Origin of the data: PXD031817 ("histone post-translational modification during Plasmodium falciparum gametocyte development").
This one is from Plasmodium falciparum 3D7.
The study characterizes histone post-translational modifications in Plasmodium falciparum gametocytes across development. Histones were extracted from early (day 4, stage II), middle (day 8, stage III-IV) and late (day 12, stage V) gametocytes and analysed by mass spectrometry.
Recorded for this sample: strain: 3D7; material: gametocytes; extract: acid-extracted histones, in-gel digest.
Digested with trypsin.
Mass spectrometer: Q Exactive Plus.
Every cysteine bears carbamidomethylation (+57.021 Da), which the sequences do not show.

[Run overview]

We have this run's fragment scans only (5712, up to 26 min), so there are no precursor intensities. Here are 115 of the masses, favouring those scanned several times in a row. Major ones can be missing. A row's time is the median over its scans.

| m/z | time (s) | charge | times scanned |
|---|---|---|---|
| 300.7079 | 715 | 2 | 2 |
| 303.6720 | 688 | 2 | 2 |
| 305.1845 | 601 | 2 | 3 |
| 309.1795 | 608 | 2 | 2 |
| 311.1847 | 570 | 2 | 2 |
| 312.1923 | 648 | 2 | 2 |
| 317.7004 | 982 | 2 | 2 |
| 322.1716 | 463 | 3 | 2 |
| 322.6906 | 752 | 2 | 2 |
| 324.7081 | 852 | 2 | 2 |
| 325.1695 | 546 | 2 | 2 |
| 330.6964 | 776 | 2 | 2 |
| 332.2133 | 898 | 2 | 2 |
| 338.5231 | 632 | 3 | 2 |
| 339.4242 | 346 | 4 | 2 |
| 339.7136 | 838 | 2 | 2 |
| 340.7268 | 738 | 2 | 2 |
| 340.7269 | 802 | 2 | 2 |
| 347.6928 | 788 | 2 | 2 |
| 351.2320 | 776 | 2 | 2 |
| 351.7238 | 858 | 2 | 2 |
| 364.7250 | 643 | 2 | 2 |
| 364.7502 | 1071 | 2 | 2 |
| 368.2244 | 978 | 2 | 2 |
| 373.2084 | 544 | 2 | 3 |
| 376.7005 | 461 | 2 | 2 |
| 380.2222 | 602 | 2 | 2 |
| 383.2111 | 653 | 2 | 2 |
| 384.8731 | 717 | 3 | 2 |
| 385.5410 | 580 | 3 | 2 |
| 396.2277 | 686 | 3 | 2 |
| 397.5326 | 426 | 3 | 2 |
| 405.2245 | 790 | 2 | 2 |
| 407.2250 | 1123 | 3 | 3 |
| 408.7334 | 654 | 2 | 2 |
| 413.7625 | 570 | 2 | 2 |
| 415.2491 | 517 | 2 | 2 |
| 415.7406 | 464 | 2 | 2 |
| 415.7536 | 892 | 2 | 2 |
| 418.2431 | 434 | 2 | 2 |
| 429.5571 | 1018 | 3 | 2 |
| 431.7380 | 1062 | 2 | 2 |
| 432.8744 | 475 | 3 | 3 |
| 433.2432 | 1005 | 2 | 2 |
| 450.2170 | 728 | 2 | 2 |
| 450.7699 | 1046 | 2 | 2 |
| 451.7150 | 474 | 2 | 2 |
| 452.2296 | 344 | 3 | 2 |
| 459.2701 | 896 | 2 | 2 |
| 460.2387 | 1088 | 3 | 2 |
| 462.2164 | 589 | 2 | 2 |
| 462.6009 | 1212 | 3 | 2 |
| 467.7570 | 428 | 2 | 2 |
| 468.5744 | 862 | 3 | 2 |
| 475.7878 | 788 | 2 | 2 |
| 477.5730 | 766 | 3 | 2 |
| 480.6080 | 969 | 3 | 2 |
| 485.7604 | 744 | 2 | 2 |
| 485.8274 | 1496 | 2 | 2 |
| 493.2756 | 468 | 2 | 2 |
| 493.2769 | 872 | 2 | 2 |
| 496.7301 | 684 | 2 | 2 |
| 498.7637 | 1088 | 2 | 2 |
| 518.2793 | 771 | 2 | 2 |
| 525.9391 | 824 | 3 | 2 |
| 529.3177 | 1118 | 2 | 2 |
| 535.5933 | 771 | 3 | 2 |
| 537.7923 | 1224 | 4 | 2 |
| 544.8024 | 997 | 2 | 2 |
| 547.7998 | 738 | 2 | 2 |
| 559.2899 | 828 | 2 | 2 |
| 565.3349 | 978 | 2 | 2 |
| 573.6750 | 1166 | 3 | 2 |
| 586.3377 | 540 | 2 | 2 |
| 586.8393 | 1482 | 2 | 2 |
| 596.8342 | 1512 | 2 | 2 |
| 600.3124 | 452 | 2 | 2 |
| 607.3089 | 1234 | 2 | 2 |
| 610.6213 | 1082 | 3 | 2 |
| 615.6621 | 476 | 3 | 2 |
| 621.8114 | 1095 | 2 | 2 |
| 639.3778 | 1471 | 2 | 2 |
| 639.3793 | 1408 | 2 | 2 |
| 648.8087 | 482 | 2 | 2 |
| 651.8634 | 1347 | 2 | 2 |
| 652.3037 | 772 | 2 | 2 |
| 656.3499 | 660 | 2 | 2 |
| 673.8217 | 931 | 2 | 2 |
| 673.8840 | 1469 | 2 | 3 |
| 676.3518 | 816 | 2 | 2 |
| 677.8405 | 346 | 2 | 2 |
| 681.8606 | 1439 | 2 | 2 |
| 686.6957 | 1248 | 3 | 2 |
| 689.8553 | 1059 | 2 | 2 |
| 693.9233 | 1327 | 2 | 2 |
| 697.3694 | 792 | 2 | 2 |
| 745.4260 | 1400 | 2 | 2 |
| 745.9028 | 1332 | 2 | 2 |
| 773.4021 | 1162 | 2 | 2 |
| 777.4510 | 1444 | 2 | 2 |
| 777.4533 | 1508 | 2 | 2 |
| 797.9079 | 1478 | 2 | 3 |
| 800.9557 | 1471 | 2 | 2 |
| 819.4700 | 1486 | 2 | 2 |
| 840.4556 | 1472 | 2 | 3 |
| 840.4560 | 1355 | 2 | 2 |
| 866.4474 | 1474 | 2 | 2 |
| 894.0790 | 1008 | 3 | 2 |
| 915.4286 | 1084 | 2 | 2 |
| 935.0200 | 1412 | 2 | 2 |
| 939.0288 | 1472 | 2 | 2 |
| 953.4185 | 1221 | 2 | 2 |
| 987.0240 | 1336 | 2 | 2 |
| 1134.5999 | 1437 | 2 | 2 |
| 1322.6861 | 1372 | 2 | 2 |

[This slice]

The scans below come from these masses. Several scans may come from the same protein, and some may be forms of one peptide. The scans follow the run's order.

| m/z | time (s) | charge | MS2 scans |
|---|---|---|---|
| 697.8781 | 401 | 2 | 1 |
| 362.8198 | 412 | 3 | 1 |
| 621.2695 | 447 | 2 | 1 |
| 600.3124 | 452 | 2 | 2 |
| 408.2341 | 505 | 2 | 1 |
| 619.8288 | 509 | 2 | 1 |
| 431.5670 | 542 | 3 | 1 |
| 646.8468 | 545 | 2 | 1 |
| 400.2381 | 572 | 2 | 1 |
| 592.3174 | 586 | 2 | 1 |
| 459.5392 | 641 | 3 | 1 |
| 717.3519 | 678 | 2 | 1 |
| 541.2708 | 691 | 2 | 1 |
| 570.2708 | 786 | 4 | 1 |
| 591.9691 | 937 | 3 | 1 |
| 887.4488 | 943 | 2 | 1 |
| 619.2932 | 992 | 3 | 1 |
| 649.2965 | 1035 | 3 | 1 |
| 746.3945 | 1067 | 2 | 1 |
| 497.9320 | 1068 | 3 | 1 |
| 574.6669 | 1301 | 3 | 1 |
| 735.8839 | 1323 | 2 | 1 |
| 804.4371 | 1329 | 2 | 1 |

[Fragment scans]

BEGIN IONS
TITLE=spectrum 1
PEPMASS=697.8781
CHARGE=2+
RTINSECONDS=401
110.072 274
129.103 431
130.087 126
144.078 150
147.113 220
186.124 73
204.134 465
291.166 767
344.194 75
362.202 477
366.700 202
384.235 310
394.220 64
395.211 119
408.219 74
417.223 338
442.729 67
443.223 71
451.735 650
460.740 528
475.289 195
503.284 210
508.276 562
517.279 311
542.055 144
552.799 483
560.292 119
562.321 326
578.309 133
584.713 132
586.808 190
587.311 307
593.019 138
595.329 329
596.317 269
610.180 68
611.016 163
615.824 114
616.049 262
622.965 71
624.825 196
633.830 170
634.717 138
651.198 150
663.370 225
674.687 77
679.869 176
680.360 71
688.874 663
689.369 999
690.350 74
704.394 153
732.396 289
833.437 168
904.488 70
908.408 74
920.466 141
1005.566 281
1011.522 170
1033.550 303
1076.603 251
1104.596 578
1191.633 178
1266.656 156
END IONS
Assignments: parent-NH3^2 689.369, y3 291.166, parent-H2O^2 688.874, b9-H2O^2 451.735, b11 1104.596, b10-H2O^2 508.276, b9^2 460.740, b11^2 552.799, y4 362.202, y2 204.134, y1-H2O 129.103, b8^2 417.223, b6 595.329, y6 562.321, b10^2 517.279, b4 384.235, b12-H2O^2 587.311, b10 1033.550, b7 732.396, a10 1005.566, H immonium 110.072, b12^2 596.317, a11 1076.603, y7 663.370, y1 147.113, b7^2 366.700, b13^2 624.825, y5 475.289, b12 1191.633, y10 1011.522, b8 833.437, a7 704.394, b9 920.466, b6-NH3 578.309, y1-NH3 130.087, b13-H2O^2 615.824, y4-H2O 344.194, b8-H2O^2 408.219, y2-H2O 186.124
Potential peptides:
- RGVAPNHTSLASGK: very strong, 99%
Protein: 40S ribosomal protein S19 (PF3D7_0422400, Q8IFP2)

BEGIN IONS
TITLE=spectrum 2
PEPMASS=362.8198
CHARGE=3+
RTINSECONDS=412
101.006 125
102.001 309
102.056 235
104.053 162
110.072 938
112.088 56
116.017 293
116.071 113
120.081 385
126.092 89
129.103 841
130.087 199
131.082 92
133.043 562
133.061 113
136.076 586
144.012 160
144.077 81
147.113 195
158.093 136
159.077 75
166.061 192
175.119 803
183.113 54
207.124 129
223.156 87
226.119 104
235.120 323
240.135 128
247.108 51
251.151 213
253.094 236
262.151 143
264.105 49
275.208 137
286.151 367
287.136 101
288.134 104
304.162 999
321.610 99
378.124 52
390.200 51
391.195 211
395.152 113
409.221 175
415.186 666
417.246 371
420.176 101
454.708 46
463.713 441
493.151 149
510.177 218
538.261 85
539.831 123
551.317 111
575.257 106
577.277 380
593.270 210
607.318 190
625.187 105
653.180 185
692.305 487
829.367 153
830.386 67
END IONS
Assignments: y2 304.162, H immonium 110.072, y1 175.119, y6^2 415.186, a1 133.043, y5 692.305, y7^2 463.713, y4 577.277, y3 417.246, y2-H2O 286.151, int(PH) 235.120, int(HD) 253.094, E immonium 102.056, b4 510.177, y6 829.367, y1-NH3 158.093, int(PH-CO) 207.124, b3 395.152, y2-NH3 287.136, R-NH3 immonium 112.088, y7-H2O^2 454.708
Potential peptides:
- CPHDCLER: very strong, 99%
Protein: LCCL domain-containing protein (PF3D7_1455800, Q8IKS0)

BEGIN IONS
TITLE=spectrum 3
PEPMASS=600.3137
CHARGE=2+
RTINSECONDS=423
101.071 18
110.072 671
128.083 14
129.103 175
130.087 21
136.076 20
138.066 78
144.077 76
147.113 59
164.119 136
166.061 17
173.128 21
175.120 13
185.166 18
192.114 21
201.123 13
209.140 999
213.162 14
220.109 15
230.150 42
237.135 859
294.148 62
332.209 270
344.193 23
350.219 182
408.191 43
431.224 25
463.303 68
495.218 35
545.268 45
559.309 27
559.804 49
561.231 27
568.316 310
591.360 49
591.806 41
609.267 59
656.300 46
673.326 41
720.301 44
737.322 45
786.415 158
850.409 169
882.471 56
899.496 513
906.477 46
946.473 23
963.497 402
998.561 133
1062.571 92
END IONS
Assignments: a2 209.140, b2 237.135, H immonium 110.072, y8-CH4SO 899.496, y8 963.497, parent-CH4SO^2 568.316, b3-H2O 332.209, b3 350.219, y1-H2O 129.103, y7 850.409, y7-CH4SO 786.415, y9-CH4SO 998.561, y9 1062.571, b4 463.303, y2 294.148, y5 609.267, y1 147.113, b5 591.360, b8 906.477, y5-CH4SO 545.268, y6 737.322, y6-NH3 720.301, y3 408.191, y2-CH4SO 230.150, parent-NH3^2 591.806, y6-CH4SO 673.326, y4 495.218, y4-CH4SO 431.224, y3-CH4SO 344.193, y8-NH3 946.473, y1-NH3 130.087, Q immonium 101.071
Potential peptides:
- HVILQNSNM[Oxidation]K: very strong, 99%
Protein: LCCL domain-containing protein (PF3D7_1455800, Q8IKS0)

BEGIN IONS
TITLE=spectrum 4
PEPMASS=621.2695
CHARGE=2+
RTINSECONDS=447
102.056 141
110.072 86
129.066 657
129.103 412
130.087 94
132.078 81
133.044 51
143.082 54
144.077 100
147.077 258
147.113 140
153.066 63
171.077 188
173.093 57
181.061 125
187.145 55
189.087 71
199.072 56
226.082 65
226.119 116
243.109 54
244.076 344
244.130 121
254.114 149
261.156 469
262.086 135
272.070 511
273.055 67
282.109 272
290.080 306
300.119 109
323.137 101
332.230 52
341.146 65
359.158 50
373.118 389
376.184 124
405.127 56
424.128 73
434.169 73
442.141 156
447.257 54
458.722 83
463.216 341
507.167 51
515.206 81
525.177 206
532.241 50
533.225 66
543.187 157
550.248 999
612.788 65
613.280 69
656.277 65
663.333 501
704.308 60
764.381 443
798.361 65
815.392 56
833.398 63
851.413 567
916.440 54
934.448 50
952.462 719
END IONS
Assignments: y5 550.248, y9 952.462, y8 851.413, b2-H2O 272.070, y6 663.333, y2 261.156, y7 764.381, y1-H2O 129.103, b3-H2O 373.118, y4 463.216, b2 290.080, int(TS-H2O) 171.077, a1 102.056, y1 147.113, a2 262.086, y3 376.184, y2-NH3 244.130, y1-NH3 130.087, int(TS) 189.087, y5-NH3 533.225, y8-H2O 833.398, C(cam) immonium 133.044, y5-H2O 532.241, y3-NH3 359.158, y9-H2O 934.448
Potential peptides:
- ECTSTLSSDNK: very strong, 99%
Protein: LCCL domain-containing protein (PF3D7_1455800, Q8IKS0)

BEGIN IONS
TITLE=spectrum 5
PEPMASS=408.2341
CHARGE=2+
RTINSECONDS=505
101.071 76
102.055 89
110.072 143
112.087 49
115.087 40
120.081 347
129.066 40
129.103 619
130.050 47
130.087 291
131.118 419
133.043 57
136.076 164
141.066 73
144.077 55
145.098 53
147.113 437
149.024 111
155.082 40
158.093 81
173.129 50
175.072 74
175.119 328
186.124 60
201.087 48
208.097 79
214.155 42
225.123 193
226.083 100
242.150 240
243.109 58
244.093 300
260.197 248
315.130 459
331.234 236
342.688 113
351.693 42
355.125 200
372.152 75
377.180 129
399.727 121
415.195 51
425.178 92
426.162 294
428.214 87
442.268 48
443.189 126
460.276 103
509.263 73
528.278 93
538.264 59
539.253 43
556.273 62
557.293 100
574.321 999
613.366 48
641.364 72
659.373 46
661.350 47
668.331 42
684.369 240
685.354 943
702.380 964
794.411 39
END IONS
Assignments: y5 574.321, y6 702.380, y6-NH3 685.354, y1-H2O 129.103, int(NEA) 315.130, y1 147.113, int(NE) 244.093, y1-NH3 130.087, y2 260.197, y6-H2O 684.369, b2 242.150, y3 331.234, b2-NH3 225.123, int(QNEA) 443.189, y6-H2O^2 342.688, y4 460.276, y5-NH3 557.293, int(NE-H2O) 226.083, a5 528.278, E immonium 102.055, int(NEAL) 428.214, Q immonium 101.071, int(QNE) 372.152, b5 556.273, b5-H2O 538.264, int(QN) 243.109, int(EA) 201.087, y4-H2O 442.268, y6^2 351.693, a2 214.155
Potential peptides:
- IQNEALK: very strong, 99%
Protein: LCCL domain-containing protein (PF3D7_1455800, Q8IKS0)

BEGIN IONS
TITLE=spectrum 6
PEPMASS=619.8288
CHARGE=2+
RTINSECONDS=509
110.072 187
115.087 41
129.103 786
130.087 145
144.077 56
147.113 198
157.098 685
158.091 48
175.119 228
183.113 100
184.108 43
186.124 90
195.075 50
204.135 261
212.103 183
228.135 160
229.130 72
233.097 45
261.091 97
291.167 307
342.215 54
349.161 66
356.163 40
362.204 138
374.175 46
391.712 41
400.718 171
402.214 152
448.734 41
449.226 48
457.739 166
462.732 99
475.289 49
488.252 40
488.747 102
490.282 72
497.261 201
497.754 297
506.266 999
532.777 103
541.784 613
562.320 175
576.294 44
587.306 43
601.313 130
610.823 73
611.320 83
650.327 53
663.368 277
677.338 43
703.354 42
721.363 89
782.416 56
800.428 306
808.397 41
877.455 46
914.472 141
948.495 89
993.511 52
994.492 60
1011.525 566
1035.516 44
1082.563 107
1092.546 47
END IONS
Compared with scan 1, the neutral mass is about 156.10 Da lighter. Recurring here: that scan's y1, y2, y3, y4, y5, y6, y7 and y10. Moved by the same mass: that scan's b4 to 228.135 (b3 here), b7 to 576.294 (b6 here), b8 to 677.338 (b7 here), b10 to 877.455 (b9 here), b11 to 948.495 (b10 here).
Assignments: y10^2 506.266, a2 129.103, b2 157.098, y11^2 541.784, y10 1011.525, y3 291.167, y8 800.428, y10-NH3^2 497.754, y7 663.368, y2 204.135, y10-H2O^2 497.261, y1 147.113, H immonium 110.072, int(PN) 212.103, y6 562.320, y8^2 400.718, y9^2 457.739, b3 228.135, y1-NH3 130.087, y9 914.472, y4 362.204, y11 1082.563, y11-H2O^2 532.777, y2-H2O 186.124, b10 948.495, parent-NH3^2 611.320, parent-H2O^2 610.823, int(PNH) 349.161, y10-NH3 994.492, y8-H2O 782.416, int(PNHTSL) 650.327, y10-H2O 993.511, y5 475.289, y9-NH3^2 449.226, b12 1092.546, b8-NH3^2 374.175, b9 877.455, b6 576.294, b11 1035.516, b7 677.338, int(PN-CO) 184.108, y8-H2O^2 391.712, y9-H2O^2 448.734
Potential peptides:
- GVAPNHTSLASGK: very strong, 99%
Protein: 40S ribosomal protein S19 (PF3D7_0422400, Q8IFP2)

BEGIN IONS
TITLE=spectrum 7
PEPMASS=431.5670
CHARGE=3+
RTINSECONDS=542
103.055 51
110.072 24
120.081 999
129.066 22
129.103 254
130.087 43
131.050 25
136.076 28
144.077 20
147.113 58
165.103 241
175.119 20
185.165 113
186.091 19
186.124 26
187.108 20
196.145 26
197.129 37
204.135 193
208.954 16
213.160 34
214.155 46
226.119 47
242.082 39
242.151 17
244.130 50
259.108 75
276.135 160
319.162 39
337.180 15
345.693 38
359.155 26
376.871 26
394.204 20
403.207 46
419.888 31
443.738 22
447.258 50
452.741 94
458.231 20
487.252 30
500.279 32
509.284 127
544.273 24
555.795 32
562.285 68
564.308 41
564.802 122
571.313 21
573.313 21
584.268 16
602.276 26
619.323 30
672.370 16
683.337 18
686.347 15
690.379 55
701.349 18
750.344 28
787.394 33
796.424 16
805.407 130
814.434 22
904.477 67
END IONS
Assignments: F immonium 120.081, y1-H2O 129.103, y2 204.135, b2 276.135, y7 805.407, y9^2 509.284, y10-NH3^2 564.802, int(IV-CO) 185.165, y8^2 452.741, b2-NH3 259.108, y5 562.285, y8 904.477, y1 147.113, y6 690.379, int(DK) 244.130, y4 447.258, y7^2 403.207, int(QI-CO) 214.155, y1-NH3 130.087, y10-H2O^2 564.308, y3 319.162, y6^2 345.693, int(IV) 213.160, y7-H2O 787.394, y9-H2O^2 500.279, int(DKDK) 487.252, y2-H2O 186.124, int(DKD) 359.155, y5-H2O 544.273, y8-H2O^2 443.738, y10^2 573.313, y2-NH3 187.108, y7-H2O^2 394.204, int(QI) 242.151, y6-H2O 672.370, y6-NH3^2 337.180
Potential peptides:
- FQIVDKDKDGK: very strong, 99%
Protein: Endoplasmic reticulum-resident calcium binding protein (ERC, Q8IIR7)

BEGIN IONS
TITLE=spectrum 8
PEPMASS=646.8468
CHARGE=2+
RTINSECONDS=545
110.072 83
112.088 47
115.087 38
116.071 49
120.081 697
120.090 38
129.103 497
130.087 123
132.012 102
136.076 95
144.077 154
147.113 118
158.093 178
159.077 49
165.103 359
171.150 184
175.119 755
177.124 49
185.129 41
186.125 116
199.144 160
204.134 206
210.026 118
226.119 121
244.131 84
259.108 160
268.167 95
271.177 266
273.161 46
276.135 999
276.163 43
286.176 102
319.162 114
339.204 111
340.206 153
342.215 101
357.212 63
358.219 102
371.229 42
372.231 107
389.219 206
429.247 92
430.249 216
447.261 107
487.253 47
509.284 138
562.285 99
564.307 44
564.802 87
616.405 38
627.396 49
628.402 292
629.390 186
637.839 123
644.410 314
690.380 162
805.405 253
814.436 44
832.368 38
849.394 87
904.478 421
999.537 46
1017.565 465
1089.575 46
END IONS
Same neutral mass as scan 7, at another charge and at about the same time. Recurring here: scan 7's y2, y3, y4, y5, y6, y7, y8 and y9^2.
Assignments: b2 276.135, F immonium 120.081, y1-H2O 129.103, y9 1017.565, y8 904.478, y7 805.405, y2 204.134, b3 389.219, y6 690.380, b2-NH3 259.108, y9^2 509.284, parent-H2O^2 637.839, y1-NH3 130.087, y1 147.113, y2-H2O 186.125, y3 319.162, y4 447.261, y5 562.285, y4-H2O 429.247, y10-NH3^2 564.802, int(DK) 244.131, int(DKDK) 487.253, y10-H2O^2 564.307
Potential peptides:
- FQIVDKDKDGK: very strong, 99%
Protein: Endoplasmic reticulum-resident calcium binding protein (ERC, Q8IIR7)

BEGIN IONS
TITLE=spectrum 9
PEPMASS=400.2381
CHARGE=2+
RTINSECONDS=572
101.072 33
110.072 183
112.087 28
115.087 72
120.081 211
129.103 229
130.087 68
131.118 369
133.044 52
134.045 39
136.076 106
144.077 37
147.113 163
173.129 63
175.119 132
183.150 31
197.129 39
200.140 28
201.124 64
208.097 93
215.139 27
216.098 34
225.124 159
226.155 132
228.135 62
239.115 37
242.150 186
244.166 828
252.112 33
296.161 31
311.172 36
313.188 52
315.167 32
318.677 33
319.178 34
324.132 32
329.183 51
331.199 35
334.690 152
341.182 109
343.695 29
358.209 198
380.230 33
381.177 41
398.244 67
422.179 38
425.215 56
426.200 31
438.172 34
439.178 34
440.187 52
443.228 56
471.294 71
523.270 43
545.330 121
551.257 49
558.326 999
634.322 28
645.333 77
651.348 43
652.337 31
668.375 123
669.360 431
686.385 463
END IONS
Assignments: y5 558.326, y2 244.166, y6 686.385, y6-NH3 669.360, y1-H2O 129.103, y3 358.209, b2 242.150, y1 147.113, b2-NH3 225.124, y6-H2O^2 334.690, y2-H2O 226.155, y6-H2O 668.375, y3-NH3 341.182, y4 471.294, y1-NH3 130.087, int(SL) 201.124, int(SL-CO) 173.129, int(LN) 228.135, int(QSLN) 443.228, b3 329.183, b3-H2O 311.172, int(QS) 216.098, Q immonium 101.072, int(SLN) 315.167, y6^2 343.695, int(LN-CO) 200.140
Potential peptides:
- IQSLNPK: very strong, 99%
Protein: LCCL domain-containing protein (PF3D7_1455800, Q8IKS0)

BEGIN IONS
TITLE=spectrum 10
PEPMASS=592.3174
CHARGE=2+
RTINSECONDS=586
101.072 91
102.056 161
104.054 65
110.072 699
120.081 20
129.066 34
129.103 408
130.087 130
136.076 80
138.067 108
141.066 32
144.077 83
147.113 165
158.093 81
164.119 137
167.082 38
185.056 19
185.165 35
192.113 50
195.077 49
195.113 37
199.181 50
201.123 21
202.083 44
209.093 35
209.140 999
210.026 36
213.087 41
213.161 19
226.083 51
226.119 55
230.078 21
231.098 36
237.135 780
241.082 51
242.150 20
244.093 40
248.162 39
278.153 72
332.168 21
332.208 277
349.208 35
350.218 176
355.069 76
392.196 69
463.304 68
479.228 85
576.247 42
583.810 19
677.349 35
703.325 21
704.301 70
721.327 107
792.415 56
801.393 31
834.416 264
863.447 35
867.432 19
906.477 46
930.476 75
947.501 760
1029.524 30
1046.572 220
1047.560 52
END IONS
Compared with scan 3, the neutral mass is about 15.99 Da lighter. The peaks in common include scan 3's b2, b3, b4, b8 and y1. Shifted by that mass: scan 3's y2 to 278.153, y3 to 392.196, y4 to 479.228, y6 to 721.327, y7 to 834.416.
Assignments: a2 209.140, b2 237.135, y8 947.501, H immonium 110.072, y1-H2O 129.103, b3-H2O 332.208, y7 834.416, y9 1046.572, b3 350.218, y1 147.113, y1-NH3 130.087, y6 721.327, Q immonium 101.072, y4 479.228, y8-NH3 930.476, y2 278.153, y6-NH3 704.301, y3 392.196, b4 463.304, M immonium 104.054, b8 906.477, int(NS) 202.083, y5-NH3 576.247, int(VI-CO) 185.165, y6-H2O 703.325, int(LQ) 242.150, int(VI) 213.161, parent-NH3^2 583.810
Potential peptides:
- HVILQNSNMK: very strong, 99%
Protein: LCCL domain-containing protein (PF3D7_1455800, Q8IKS0)

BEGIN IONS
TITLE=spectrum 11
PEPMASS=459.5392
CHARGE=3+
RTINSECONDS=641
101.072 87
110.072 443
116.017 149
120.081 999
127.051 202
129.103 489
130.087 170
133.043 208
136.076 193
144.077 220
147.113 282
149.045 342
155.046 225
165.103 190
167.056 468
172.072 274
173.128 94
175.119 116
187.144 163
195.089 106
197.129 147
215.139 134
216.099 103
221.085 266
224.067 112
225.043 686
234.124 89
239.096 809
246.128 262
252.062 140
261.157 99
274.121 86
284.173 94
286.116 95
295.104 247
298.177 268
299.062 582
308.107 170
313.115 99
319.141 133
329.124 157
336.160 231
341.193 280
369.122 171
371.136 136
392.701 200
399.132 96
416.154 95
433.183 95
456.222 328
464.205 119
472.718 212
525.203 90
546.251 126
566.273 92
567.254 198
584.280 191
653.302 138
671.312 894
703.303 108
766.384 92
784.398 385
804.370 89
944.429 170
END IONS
Assignments: F immonium 120.081, y6 671.312, y1-H2O 129.103, H immonium 110.072, y7 784.398, y4 456.222, y1 147.113, y3 341.193, b2 172.072, int(CL-CO) 246.128, y6^2 336.160, b2-NH3 155.046, a2 144.077, y8^2 472.718, C(cam) immonium 133.043, y7^2 392.701, y5-NH3 567.254, y5 584.280, y1-NH3 130.087, y8 944.429, int(FC) 308.107, y6-H2O 653.302, int(GNF) 319.141, y9^2 546.251, y8-NH3^2 464.205, int(GH) 195.089, int(SQ) 216.099, b4-NH3 416.154, b3 286.116, b4 433.183, y2 284.173, y5-H2O 566.273, y7-H2O 766.384, Q immonium 101.072, int(CL) 274.121
Potential peptides:
- NGNFCLSQDGHK: very strong, 99%
Protein: LCCL domain-containing protein (PF3D7_1455800, Q8IKS0)

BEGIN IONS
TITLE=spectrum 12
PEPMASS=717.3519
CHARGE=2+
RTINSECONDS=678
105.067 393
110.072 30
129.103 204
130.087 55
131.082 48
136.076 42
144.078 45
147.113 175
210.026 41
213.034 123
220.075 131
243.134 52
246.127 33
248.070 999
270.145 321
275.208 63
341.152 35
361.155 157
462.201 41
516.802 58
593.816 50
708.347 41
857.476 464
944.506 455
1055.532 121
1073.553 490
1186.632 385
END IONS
Assignments: b2 248.070, y9 1073.553, y7 857.476, y8 944.506, y10 1186.632, y1-H2O 129.103, y1 147.113, b3 361.155, a2 220.075, y9-H2O 1055.532, y2 275.208, y1-NH3 130.087, int(IE) 243.134, y10^2 593.816, parent-H2O^2 708.347
Potential peptides:
- SCIESPNEELKK: very strong, 99%
Protein: LCCL domain-containing protein (PF3D7_1455800, Q8IKS0)

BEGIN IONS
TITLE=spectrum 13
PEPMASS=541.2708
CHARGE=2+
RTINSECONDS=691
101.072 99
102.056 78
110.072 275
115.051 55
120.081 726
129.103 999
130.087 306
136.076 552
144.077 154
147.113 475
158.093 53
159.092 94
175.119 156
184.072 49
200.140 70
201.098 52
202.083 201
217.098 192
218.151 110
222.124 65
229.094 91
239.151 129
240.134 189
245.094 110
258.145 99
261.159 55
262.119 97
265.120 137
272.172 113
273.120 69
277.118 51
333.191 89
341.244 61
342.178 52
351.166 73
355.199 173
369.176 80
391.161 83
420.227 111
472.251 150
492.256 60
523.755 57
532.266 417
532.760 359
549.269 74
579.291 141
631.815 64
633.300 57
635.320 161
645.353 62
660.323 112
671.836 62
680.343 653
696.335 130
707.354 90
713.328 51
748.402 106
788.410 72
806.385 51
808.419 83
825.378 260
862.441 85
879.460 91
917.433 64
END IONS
Assignments: y1-H2O 129.103, F immonium 120.081, y1 147.113, parent-H2O^2 532.266, parent-NH3^2 532.760, y1-NH3 130.087, y6 825.378, b2-NH3 240.134, y5 696.335, b2-H2O 239.151, y3 420.227, a1 101.072, W immonium 159.092, y2 333.191, b3-NH3 369.176, E immonium 102.056, y4 549.269
Potential peptides:
- QKEFESWK: strong, 95%
Protein: LCCL domain-containing protein (PF3D7_1455800, Q8IKS0)

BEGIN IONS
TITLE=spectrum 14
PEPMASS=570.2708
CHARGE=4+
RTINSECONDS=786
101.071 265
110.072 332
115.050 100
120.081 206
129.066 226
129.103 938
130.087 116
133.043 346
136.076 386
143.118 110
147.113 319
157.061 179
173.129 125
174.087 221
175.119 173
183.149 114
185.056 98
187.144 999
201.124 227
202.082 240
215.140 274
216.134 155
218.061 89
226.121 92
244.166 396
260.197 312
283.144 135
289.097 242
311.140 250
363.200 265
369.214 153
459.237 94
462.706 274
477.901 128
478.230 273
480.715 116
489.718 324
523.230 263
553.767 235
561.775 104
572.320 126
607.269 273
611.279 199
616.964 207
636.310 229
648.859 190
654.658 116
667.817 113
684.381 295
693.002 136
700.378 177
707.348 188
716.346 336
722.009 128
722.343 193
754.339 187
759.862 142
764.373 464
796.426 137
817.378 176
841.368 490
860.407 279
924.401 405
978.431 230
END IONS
Assignments: y7 841.368, y12^2 716.346, H immonium 110.072, y8^2 489.718, y5 607.269, y4 478.230, y3 363.200, b2 202.082, y9^2 553.767, y8 978.431, a2 174.087, y16^3 616.964, F immonium 120.081, y10^2 611.279, y19^3 13C 722.343, y12-H2O^2 707.348, y6 754.339, y14^2 817.378, y1 175.119, y13^2 759.862, y18^3 693.002, y19^3 722.009, y12^3 477.901, y17^3 654.658, y8-H2O^2 480.715, y11^2 667.817, b2-NH3 185.056
Potential peptides:
- NSDISKDSPIDKHSFEDSTR: very strong, 99%
Protein: LCCL domain-containing protein (PF3D7_1455800, Q8IKS0)

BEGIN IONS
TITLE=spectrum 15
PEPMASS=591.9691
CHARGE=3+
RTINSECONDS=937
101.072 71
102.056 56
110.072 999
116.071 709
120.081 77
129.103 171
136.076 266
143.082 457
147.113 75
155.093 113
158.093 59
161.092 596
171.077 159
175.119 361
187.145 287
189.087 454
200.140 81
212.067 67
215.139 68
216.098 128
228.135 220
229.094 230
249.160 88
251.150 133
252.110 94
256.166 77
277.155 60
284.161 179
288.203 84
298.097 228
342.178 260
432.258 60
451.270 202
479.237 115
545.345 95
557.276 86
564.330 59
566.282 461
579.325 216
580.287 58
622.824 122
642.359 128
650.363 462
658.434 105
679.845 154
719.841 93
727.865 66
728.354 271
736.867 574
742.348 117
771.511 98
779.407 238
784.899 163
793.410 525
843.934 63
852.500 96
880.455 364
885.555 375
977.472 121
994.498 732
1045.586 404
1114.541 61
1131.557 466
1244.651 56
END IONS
Assignments: H immonium 110.072, y8 994.498, a2 161.092, y12^2 736.867, y13^2 793.410, y9 1131.557, y5 650.363, y9^2 566.282, b2 189.087, y7 880.455, y1 175.119, int(TI-CO) 187.145, y12-NH3^2 728.354, Y immonium 136.076, int(INN) 342.178, y6 779.407, int(NN) 229.094, int(IN) 228.135, y4 579.325, y3 451.270, b3-H2O 284.161, y13-NH3^2 784.899, b2-H2O 171.077, y11^2 679.845, int(LH) 251.150, int(NT) 216.098, y10^2 622.824, int(NNLH) 479.237, int(HN) 252.110, int(YI-CO) 249.160, y9-H2O^2 557.276, y2 288.203, int(IN-CO) 200.140, Q immonium 101.072, int(TI) 215.139, y12-H2O^2 727.865, y14^2 843.934, int(YI) 277.155, y1-NH3 158.093, E immonium 102.056, y10 1244.651
Potential peptides:
- STINNLHNTEAQYIR: very strong, 99%
Protein: LCCL domain-containing protein (PF3D7_1455800, Q8IKS0)

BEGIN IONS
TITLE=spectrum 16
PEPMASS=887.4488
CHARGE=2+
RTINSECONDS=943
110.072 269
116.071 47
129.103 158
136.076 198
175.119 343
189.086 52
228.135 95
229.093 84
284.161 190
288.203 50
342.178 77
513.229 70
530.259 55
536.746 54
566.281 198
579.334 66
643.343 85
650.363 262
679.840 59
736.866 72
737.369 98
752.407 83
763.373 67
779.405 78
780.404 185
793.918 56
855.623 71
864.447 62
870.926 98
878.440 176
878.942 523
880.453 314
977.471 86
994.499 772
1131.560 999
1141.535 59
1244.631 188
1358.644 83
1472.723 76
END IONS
The same neutral mass as scan 15, in a different charge state and at about the same time. The peaks in common include that scan's y6, y7, y8, y9, y9^2, y10, y11^2 and y12^2.
Assignments: y9 1131.560, y8 994.499, parent-NH3^2 878.942, y1 175.119, y7 880.453, H immonium 110.072, y5 650.363, y9^2 566.281, Y immonium 136.076, b3-H2O 284.161, y10 1244.631, b7 780.404, parent-H2O^2 878.440, y12^2 13C 737.369, int(IN) 228.135, b9-H2O 977.471, b6 643.343, int(NN) 229.093, a7 752.407, y6 779.405, int(INN) 342.178, y12 1472.723, y12^2 736.866, b5-NH3 513.229, b7-NH3 763.373, y4 579.334, y11^2 679.840, b5 530.259, b2 189.086, y2 288.203
Potential peptides:
- STINNLHNTEAQYIR: very strong, 99%
Protein: LCCL domain-containing protein (PF3D7_1455800, Q8IKS0)

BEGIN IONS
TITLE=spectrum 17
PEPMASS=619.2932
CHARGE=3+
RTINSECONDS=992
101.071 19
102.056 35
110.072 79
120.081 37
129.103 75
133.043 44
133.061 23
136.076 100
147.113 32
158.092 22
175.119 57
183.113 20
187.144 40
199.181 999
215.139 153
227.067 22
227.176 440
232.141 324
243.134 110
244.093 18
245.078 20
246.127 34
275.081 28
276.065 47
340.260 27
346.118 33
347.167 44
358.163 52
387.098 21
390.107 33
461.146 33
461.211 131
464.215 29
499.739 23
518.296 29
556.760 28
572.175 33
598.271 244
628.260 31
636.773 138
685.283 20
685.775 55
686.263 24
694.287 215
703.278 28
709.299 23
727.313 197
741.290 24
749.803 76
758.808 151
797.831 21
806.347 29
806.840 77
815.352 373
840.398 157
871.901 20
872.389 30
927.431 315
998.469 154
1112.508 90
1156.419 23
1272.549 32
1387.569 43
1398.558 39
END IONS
Assignments: a2 199.181, b2 227.176, y14^2 815.352, y2 232.141, y8 927.431, y5 598.271, y12^2 694.287, y6 727.313, y7 840.398, y9 998.469, int(LE-CO) 215.139, y13^2 758.808, y11^2 636.773, y4 461.211, int(LE) 243.134, y10 1112.508, H immonium 110.072, y14-NH3^2 806.840, y13-H2O^2 749.803, y1 175.119, y12-NH3^2 685.775, int(LED) 358.163, int(DC) 276.065, y3 347.167, C(cam) immonium 133.043, y12 1387.569, E immonium 102.056, int(DCNA) 461.146, int(DCN) 390.107, int(CNA) 346.118, y11 1272.549, y11-NH3^2 628.260, y14-H2O^2 806.347, y8^2 464.215, y10^2 556.760, int(CN) 275.081, b3 340.260, y6-H2O 709.299, y9^2 499.739, y1-NH3 158.092, int(ED-H2O) 227.067, y12-H2O^2 685.283, y15^2 871.901, int(ED) 245.078
Potential peptides:
- LILEDCNASLEHNDGR: very strong, 99%
Protein: LCCL domain-containing protein (PF3D7_1455800, Q8IKS0)

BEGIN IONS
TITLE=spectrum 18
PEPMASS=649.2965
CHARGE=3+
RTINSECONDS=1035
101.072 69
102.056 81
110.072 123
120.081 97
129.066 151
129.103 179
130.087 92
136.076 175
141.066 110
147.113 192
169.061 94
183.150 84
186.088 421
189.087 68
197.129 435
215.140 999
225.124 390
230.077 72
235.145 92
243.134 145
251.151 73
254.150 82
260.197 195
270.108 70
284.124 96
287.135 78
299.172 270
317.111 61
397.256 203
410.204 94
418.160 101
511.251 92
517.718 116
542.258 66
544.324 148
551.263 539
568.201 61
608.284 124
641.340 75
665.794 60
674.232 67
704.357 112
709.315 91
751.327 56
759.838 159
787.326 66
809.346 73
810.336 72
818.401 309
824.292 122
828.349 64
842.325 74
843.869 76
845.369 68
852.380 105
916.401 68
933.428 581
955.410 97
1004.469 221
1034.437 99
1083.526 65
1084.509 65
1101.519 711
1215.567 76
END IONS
Assignments: a2 215.140, y9 1101.519, y7 933.428, y9^2 551.263, int(GQ) 186.088, b2-H2O 225.124, y6 818.401, int(LGQ) 299.172, y8 1004.469, y3 397.256, y2 260.197, y1 147.113, y1-H2O 129.103, y13^2 759.838, y4 544.324, b2 243.134, y10^2 608.284, H immonium 110.072, y5 704.357, y15^2 852.380, int(TSDN) 418.160, F immonium 120.081, int(PAD) 284.124, b4-H2O 410.204, y1-NH3 130.087, b5-H2O 511.251, y12^2 709.315, a1 102.056, int(GQT) 287.135, y15-NH3^2 843.869, y10 1215.567, int(HL) 251.151, int(DN) 230.077, Q immonium 101.072, int(TS) 189.087, b8 845.369, y7-NH3 916.401, y9-H2O^2 542.258, int(SDN) 317.111, y11^2 665.794, y13-NH3^2 751.327
Potential peptides:
- ELGQTSDNPADNCFHLK: very strong, 99%
Protein: LCCL domain-containing protein (PF3D7_1455800, Q8IKS0)

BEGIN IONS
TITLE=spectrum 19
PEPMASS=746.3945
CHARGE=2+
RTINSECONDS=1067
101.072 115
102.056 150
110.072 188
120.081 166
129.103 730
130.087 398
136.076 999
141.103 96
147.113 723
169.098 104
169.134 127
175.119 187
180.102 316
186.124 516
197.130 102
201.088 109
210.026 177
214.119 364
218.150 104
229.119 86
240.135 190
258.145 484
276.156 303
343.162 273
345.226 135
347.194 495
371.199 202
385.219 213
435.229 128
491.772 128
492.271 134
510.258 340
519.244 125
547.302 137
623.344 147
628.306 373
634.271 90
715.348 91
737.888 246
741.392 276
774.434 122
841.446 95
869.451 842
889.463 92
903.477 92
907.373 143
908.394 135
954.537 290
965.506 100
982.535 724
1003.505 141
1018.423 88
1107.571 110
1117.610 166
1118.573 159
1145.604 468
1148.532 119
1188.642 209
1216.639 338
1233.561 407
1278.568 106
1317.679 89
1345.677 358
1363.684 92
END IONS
Assignments: Y immonium 136.076, b7 869.451, y1-H2O 129.103, b8 982.535, y1 147.113, y3 347.194, y2-H2O 258.145, b9 1145.604, y1-NH3 130.087, b5 628.306, b11 1345.677, y4 510.258, b10 1216.639, y2 276.156, a8 954.537, b6 741.392, parent-NH3^2 737.888, b3 385.219, a10 1188.642, b6^2 371.199, a9 1117.610, E immonium 102.056, y5 623.344, b8^2 13C 492.271, b8^2 491.772, b7^2 435.229, Q immonium 101.072, y9 1107.571, int(AE) 201.088, b8-NH3 965.506, y11-H2O 1317.679, int(LD) 229.119
Potential peptides:
- RLDNELQLYAEK: very strong, 99%
Protein: LCCL domain-containing protein (PF3D7_1455800, Q8IKS0)
Probably co-isolated: NVELQCLDADDAK/2 at m/z 745.84, with b2 214.119, y2 218.150, b3 343.162, y5 519.244, y6 634.271, y10 1148.532

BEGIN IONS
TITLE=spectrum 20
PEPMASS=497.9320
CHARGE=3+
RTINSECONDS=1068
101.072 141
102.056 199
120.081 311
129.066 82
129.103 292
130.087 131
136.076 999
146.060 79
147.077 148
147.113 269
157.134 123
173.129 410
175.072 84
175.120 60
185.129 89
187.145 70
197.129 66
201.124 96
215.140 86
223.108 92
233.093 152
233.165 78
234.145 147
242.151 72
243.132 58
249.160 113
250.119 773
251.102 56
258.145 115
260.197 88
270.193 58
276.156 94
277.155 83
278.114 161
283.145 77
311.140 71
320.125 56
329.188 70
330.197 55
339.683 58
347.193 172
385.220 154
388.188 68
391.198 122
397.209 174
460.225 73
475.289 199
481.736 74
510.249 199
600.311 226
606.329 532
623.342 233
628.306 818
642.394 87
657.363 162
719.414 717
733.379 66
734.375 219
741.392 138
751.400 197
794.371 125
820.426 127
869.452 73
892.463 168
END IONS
Same neutral mass as scan 19, in a different charge state and at about the same time. Recurring here: that scan's b3, b5, b6, b7, y1, y2, y3 and y5.
Assignments: Y immonium 136.076, b5 628.306, y1-H2O 129.103, y1 147.113, y5 623.342, b10-NH3^2 600.311, y6-NH3 734.375, E immonium 102.056, y6 751.400, y3 347.193, b3 385.220, Q immonium 101.072, b6 741.392, y1-NH3 130.087, y2-H2O 258.145, y2 276.156, b7 869.452, b2 270.193
Potential peptides:
- RLDNELQLYAEK: very strong, 99%
Protein: LCCL domain-containing protein (PF3D7_1455800, Q8IKS0)
Probably co-isolated: NYLMSQLK/2 at m/z 498.77, with y2 260.197, b2 278.114, b3 391.198, y4 475.289, y5 606.329, y6 719.414

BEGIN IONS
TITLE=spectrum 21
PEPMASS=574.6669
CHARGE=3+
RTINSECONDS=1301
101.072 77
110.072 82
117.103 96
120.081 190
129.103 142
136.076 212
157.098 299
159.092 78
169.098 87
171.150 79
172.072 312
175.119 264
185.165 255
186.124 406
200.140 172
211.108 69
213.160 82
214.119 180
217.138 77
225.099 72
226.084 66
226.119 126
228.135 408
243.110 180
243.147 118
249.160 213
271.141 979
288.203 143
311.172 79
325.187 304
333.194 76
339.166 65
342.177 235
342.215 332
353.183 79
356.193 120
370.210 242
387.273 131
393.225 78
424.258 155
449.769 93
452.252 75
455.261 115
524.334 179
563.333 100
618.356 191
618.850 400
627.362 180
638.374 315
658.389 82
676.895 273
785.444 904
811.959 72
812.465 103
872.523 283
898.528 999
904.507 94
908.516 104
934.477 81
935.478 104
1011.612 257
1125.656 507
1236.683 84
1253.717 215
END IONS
Assignments: y7 898.528, b3 271.141, y6 785.444, y9 1125.656, int(VQ) 228.135, int(NV-CO) 186.124, y10-NH3^2 618.850, a4 342.215, y5 638.374, int(GN) 172.072, b2 157.098, y11^2 676.895, y1 175.119, y8 1011.612, int(VI-CO) 185.165, b4 370.210, int(VQN) 342.177, y10 1253.717, F immonium 120.081, int(NV) 214.119, int(QN) 243.110, y10^2 627.362, y4 524.334, int(VQ-CO) 200.140, y2 288.203, a2 129.103, y3 387.273, int(QNI) 356.193, a3 243.147, int(VQNI) 455.261, y14^2 13C 812.465, y9^2 563.333, y7^2 449.769, y10-NH3 1236.683, H immonium 110.072, int(VI) 213.160, b4-NH3 353.183, y6^2 393.225, Q immonium 101.072, b5-NH3 452.252, y14^2 811.959
Potential peptides:
- VGNVVQNIIFNHVIR: very strong, 99%
Protein: LCCL domain-containing protein (PF3D7_1455800, Q8IKS0)

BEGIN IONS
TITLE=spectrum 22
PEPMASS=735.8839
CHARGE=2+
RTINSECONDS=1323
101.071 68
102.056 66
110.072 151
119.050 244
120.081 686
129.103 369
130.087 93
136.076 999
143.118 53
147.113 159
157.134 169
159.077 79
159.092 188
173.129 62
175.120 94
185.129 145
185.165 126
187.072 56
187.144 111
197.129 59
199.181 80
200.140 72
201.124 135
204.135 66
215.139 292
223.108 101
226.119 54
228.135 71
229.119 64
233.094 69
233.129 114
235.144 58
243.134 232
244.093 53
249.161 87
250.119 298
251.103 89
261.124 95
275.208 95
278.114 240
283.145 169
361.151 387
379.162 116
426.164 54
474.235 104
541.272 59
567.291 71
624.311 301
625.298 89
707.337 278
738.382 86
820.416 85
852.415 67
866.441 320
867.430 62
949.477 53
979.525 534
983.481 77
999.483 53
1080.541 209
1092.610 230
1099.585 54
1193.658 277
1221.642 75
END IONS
Assignments: Y immonium 136.076, F immonium 120.081, y9 979.525, b3-H2O 361.151, y8 866.441, y6 624.311, a2 250.119, int(TI) 215.139, y11 1193.658, b2 278.114, int(LE) 243.134, y10 1092.610, b3 379.162, int(TI-CO) 187.144, b4-H2O 474.235, y1 175.120, y5 567.291, E immonium 102.056, int(TI-H2O) 197.129
Potential peptides:
- NYTILEIGSGFTR: very strong, 99%
Protein: LCCL domain-containing protein (PF3D7_1455800, Q8IKS0)

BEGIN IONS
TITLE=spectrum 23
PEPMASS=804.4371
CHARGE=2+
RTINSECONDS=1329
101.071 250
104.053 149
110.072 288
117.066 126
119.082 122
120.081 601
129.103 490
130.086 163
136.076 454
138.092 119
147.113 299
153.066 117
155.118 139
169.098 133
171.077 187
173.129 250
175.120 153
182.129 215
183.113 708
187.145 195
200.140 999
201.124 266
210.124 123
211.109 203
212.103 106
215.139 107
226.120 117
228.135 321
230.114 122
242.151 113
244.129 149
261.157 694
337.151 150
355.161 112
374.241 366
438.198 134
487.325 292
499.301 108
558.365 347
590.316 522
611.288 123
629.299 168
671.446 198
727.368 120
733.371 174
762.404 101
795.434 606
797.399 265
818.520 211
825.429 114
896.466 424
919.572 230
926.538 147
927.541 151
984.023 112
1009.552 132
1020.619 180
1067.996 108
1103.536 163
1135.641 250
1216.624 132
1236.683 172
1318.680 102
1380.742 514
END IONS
Assignments: a2 200.140, y2 261.157, parent-H2O^2 795.434, F immonium 120.081, y13 1380.742, y1-H2O 129.103, y3 374.241, y5 558.365, b2 228.135, y1 147.113, y4 487.325, a1 101.071, y10 1135.641, y8 919.572, y7 818.520, b2-NH3 211.109, y6 671.446, y9 1020.619, y11 1236.683, y1-NH3 130.086, b11-H2O 1103.536, y2-NH3 244.129, b12-H2O 1216.624, b2-H2O 210.124, b4-NH3 355.161
Potential peptides:
- QVGSTDTTFLALINK: very strong, 99%
Protein: LCCL domain-containing protein (PF3D7_1455800, Q8IKS0)

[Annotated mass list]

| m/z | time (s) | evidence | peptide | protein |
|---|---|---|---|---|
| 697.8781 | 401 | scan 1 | RGVAPNHTSLASGK | 40S ribosomal protein S19 (Q8IFP2) |
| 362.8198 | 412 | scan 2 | CPHDCLER | LCCL domain-containing protein (Q8IKS0) |
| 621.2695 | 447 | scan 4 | ECTSTLSSDNK | LCCL domain-containing protein (Q8IKS0) |
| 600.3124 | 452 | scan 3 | HVILQNSNM[Oxidation]K | LCCL domain-containing protein (Q8IKS0) |
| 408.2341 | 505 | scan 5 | IQNEALK | LCCL domain-containing protein (Q8IKS0) |
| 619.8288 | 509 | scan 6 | GVAPNHTSLASGK | 40S ribosomal protein S19 (Q8IFP2) |
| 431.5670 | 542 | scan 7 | FQIVDKDKDGK | ERC |
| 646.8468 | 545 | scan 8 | FQIVDKDKDGK | ERC |
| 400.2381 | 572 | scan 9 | IQSLNPK | LCCL domain-containing protein (Q8IKS0) |
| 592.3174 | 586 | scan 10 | HVILQNSNMK | LCCL domain-containing protein (Q8IKS0) |
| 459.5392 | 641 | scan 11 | NGNFCLSQDGHK | LCCL domain-containing protein (Q8IKS0) |
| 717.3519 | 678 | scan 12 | SCIESPNEELKK | LCCL domain-containing protein (Q8IKS0) |
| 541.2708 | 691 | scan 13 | QKEFESWK | LCCL domain-containing protein (Q8IKS0) |
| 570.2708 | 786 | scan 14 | NSDISKDSPIDKHSFEDSTR | LCCL domain-containing protein (Q8IKS0) |
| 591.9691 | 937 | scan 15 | STINNLHNTEAQYIR | LCCL domain-containing protein (Q8IKS0) |
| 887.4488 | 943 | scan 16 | STINNLHNTEAQYIR | LCCL domain-containing protein (Q8IKS0) |
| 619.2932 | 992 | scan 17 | LILEDCNASLEHNDGR | LCCL domain-containing protein (Q8IKS0) |
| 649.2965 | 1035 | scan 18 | ELGQTSDNPADNCFHLK | LCCL domain-containing protein (Q8IKS0) |
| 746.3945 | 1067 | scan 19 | RLDNELQLYAEK | LCCL domain-containing protein (Q8IKS0) |
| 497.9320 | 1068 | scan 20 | RLDNELQLYAEK | LCCL domain-containing protein (Q8IKS0) |
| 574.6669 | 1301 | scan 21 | VGNVVQNIIFNHVIR | LCCL domain-containing protein (Q8IKS0) |
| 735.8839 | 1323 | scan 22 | NYTILEIGSGFTR | LCCL domain-containing protein (Q8IKS0) |
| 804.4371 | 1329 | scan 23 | QVGSTDTTFLALINK | LCCL domain-containing protein (Q8IKS0) |

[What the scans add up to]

- Scans 1 and 6: 2 peptides of 40S ribosomal protein S19 (PF3D7_0422400, Q8IFP2). These scans cover residues 108-121 of its 170 residues.
- Scans 2, 3, 4, 5, 9, 10, 11, 12, 13, 14, 15, 16, 17, 18, 19, 20, 21, 22 and 23: 16 peptides of LCCL domain-containing protein (PF3D7_1455800, Q8IKS0). These scans cover residues 130-144, 246-261, 277-288, 299-309, 389-403, 471-496, 548-564, 750-757, 904-918, 987-994, 1257-1266, 1314-1326, 1458-1477 and 1556-1567 of its 1617 residues.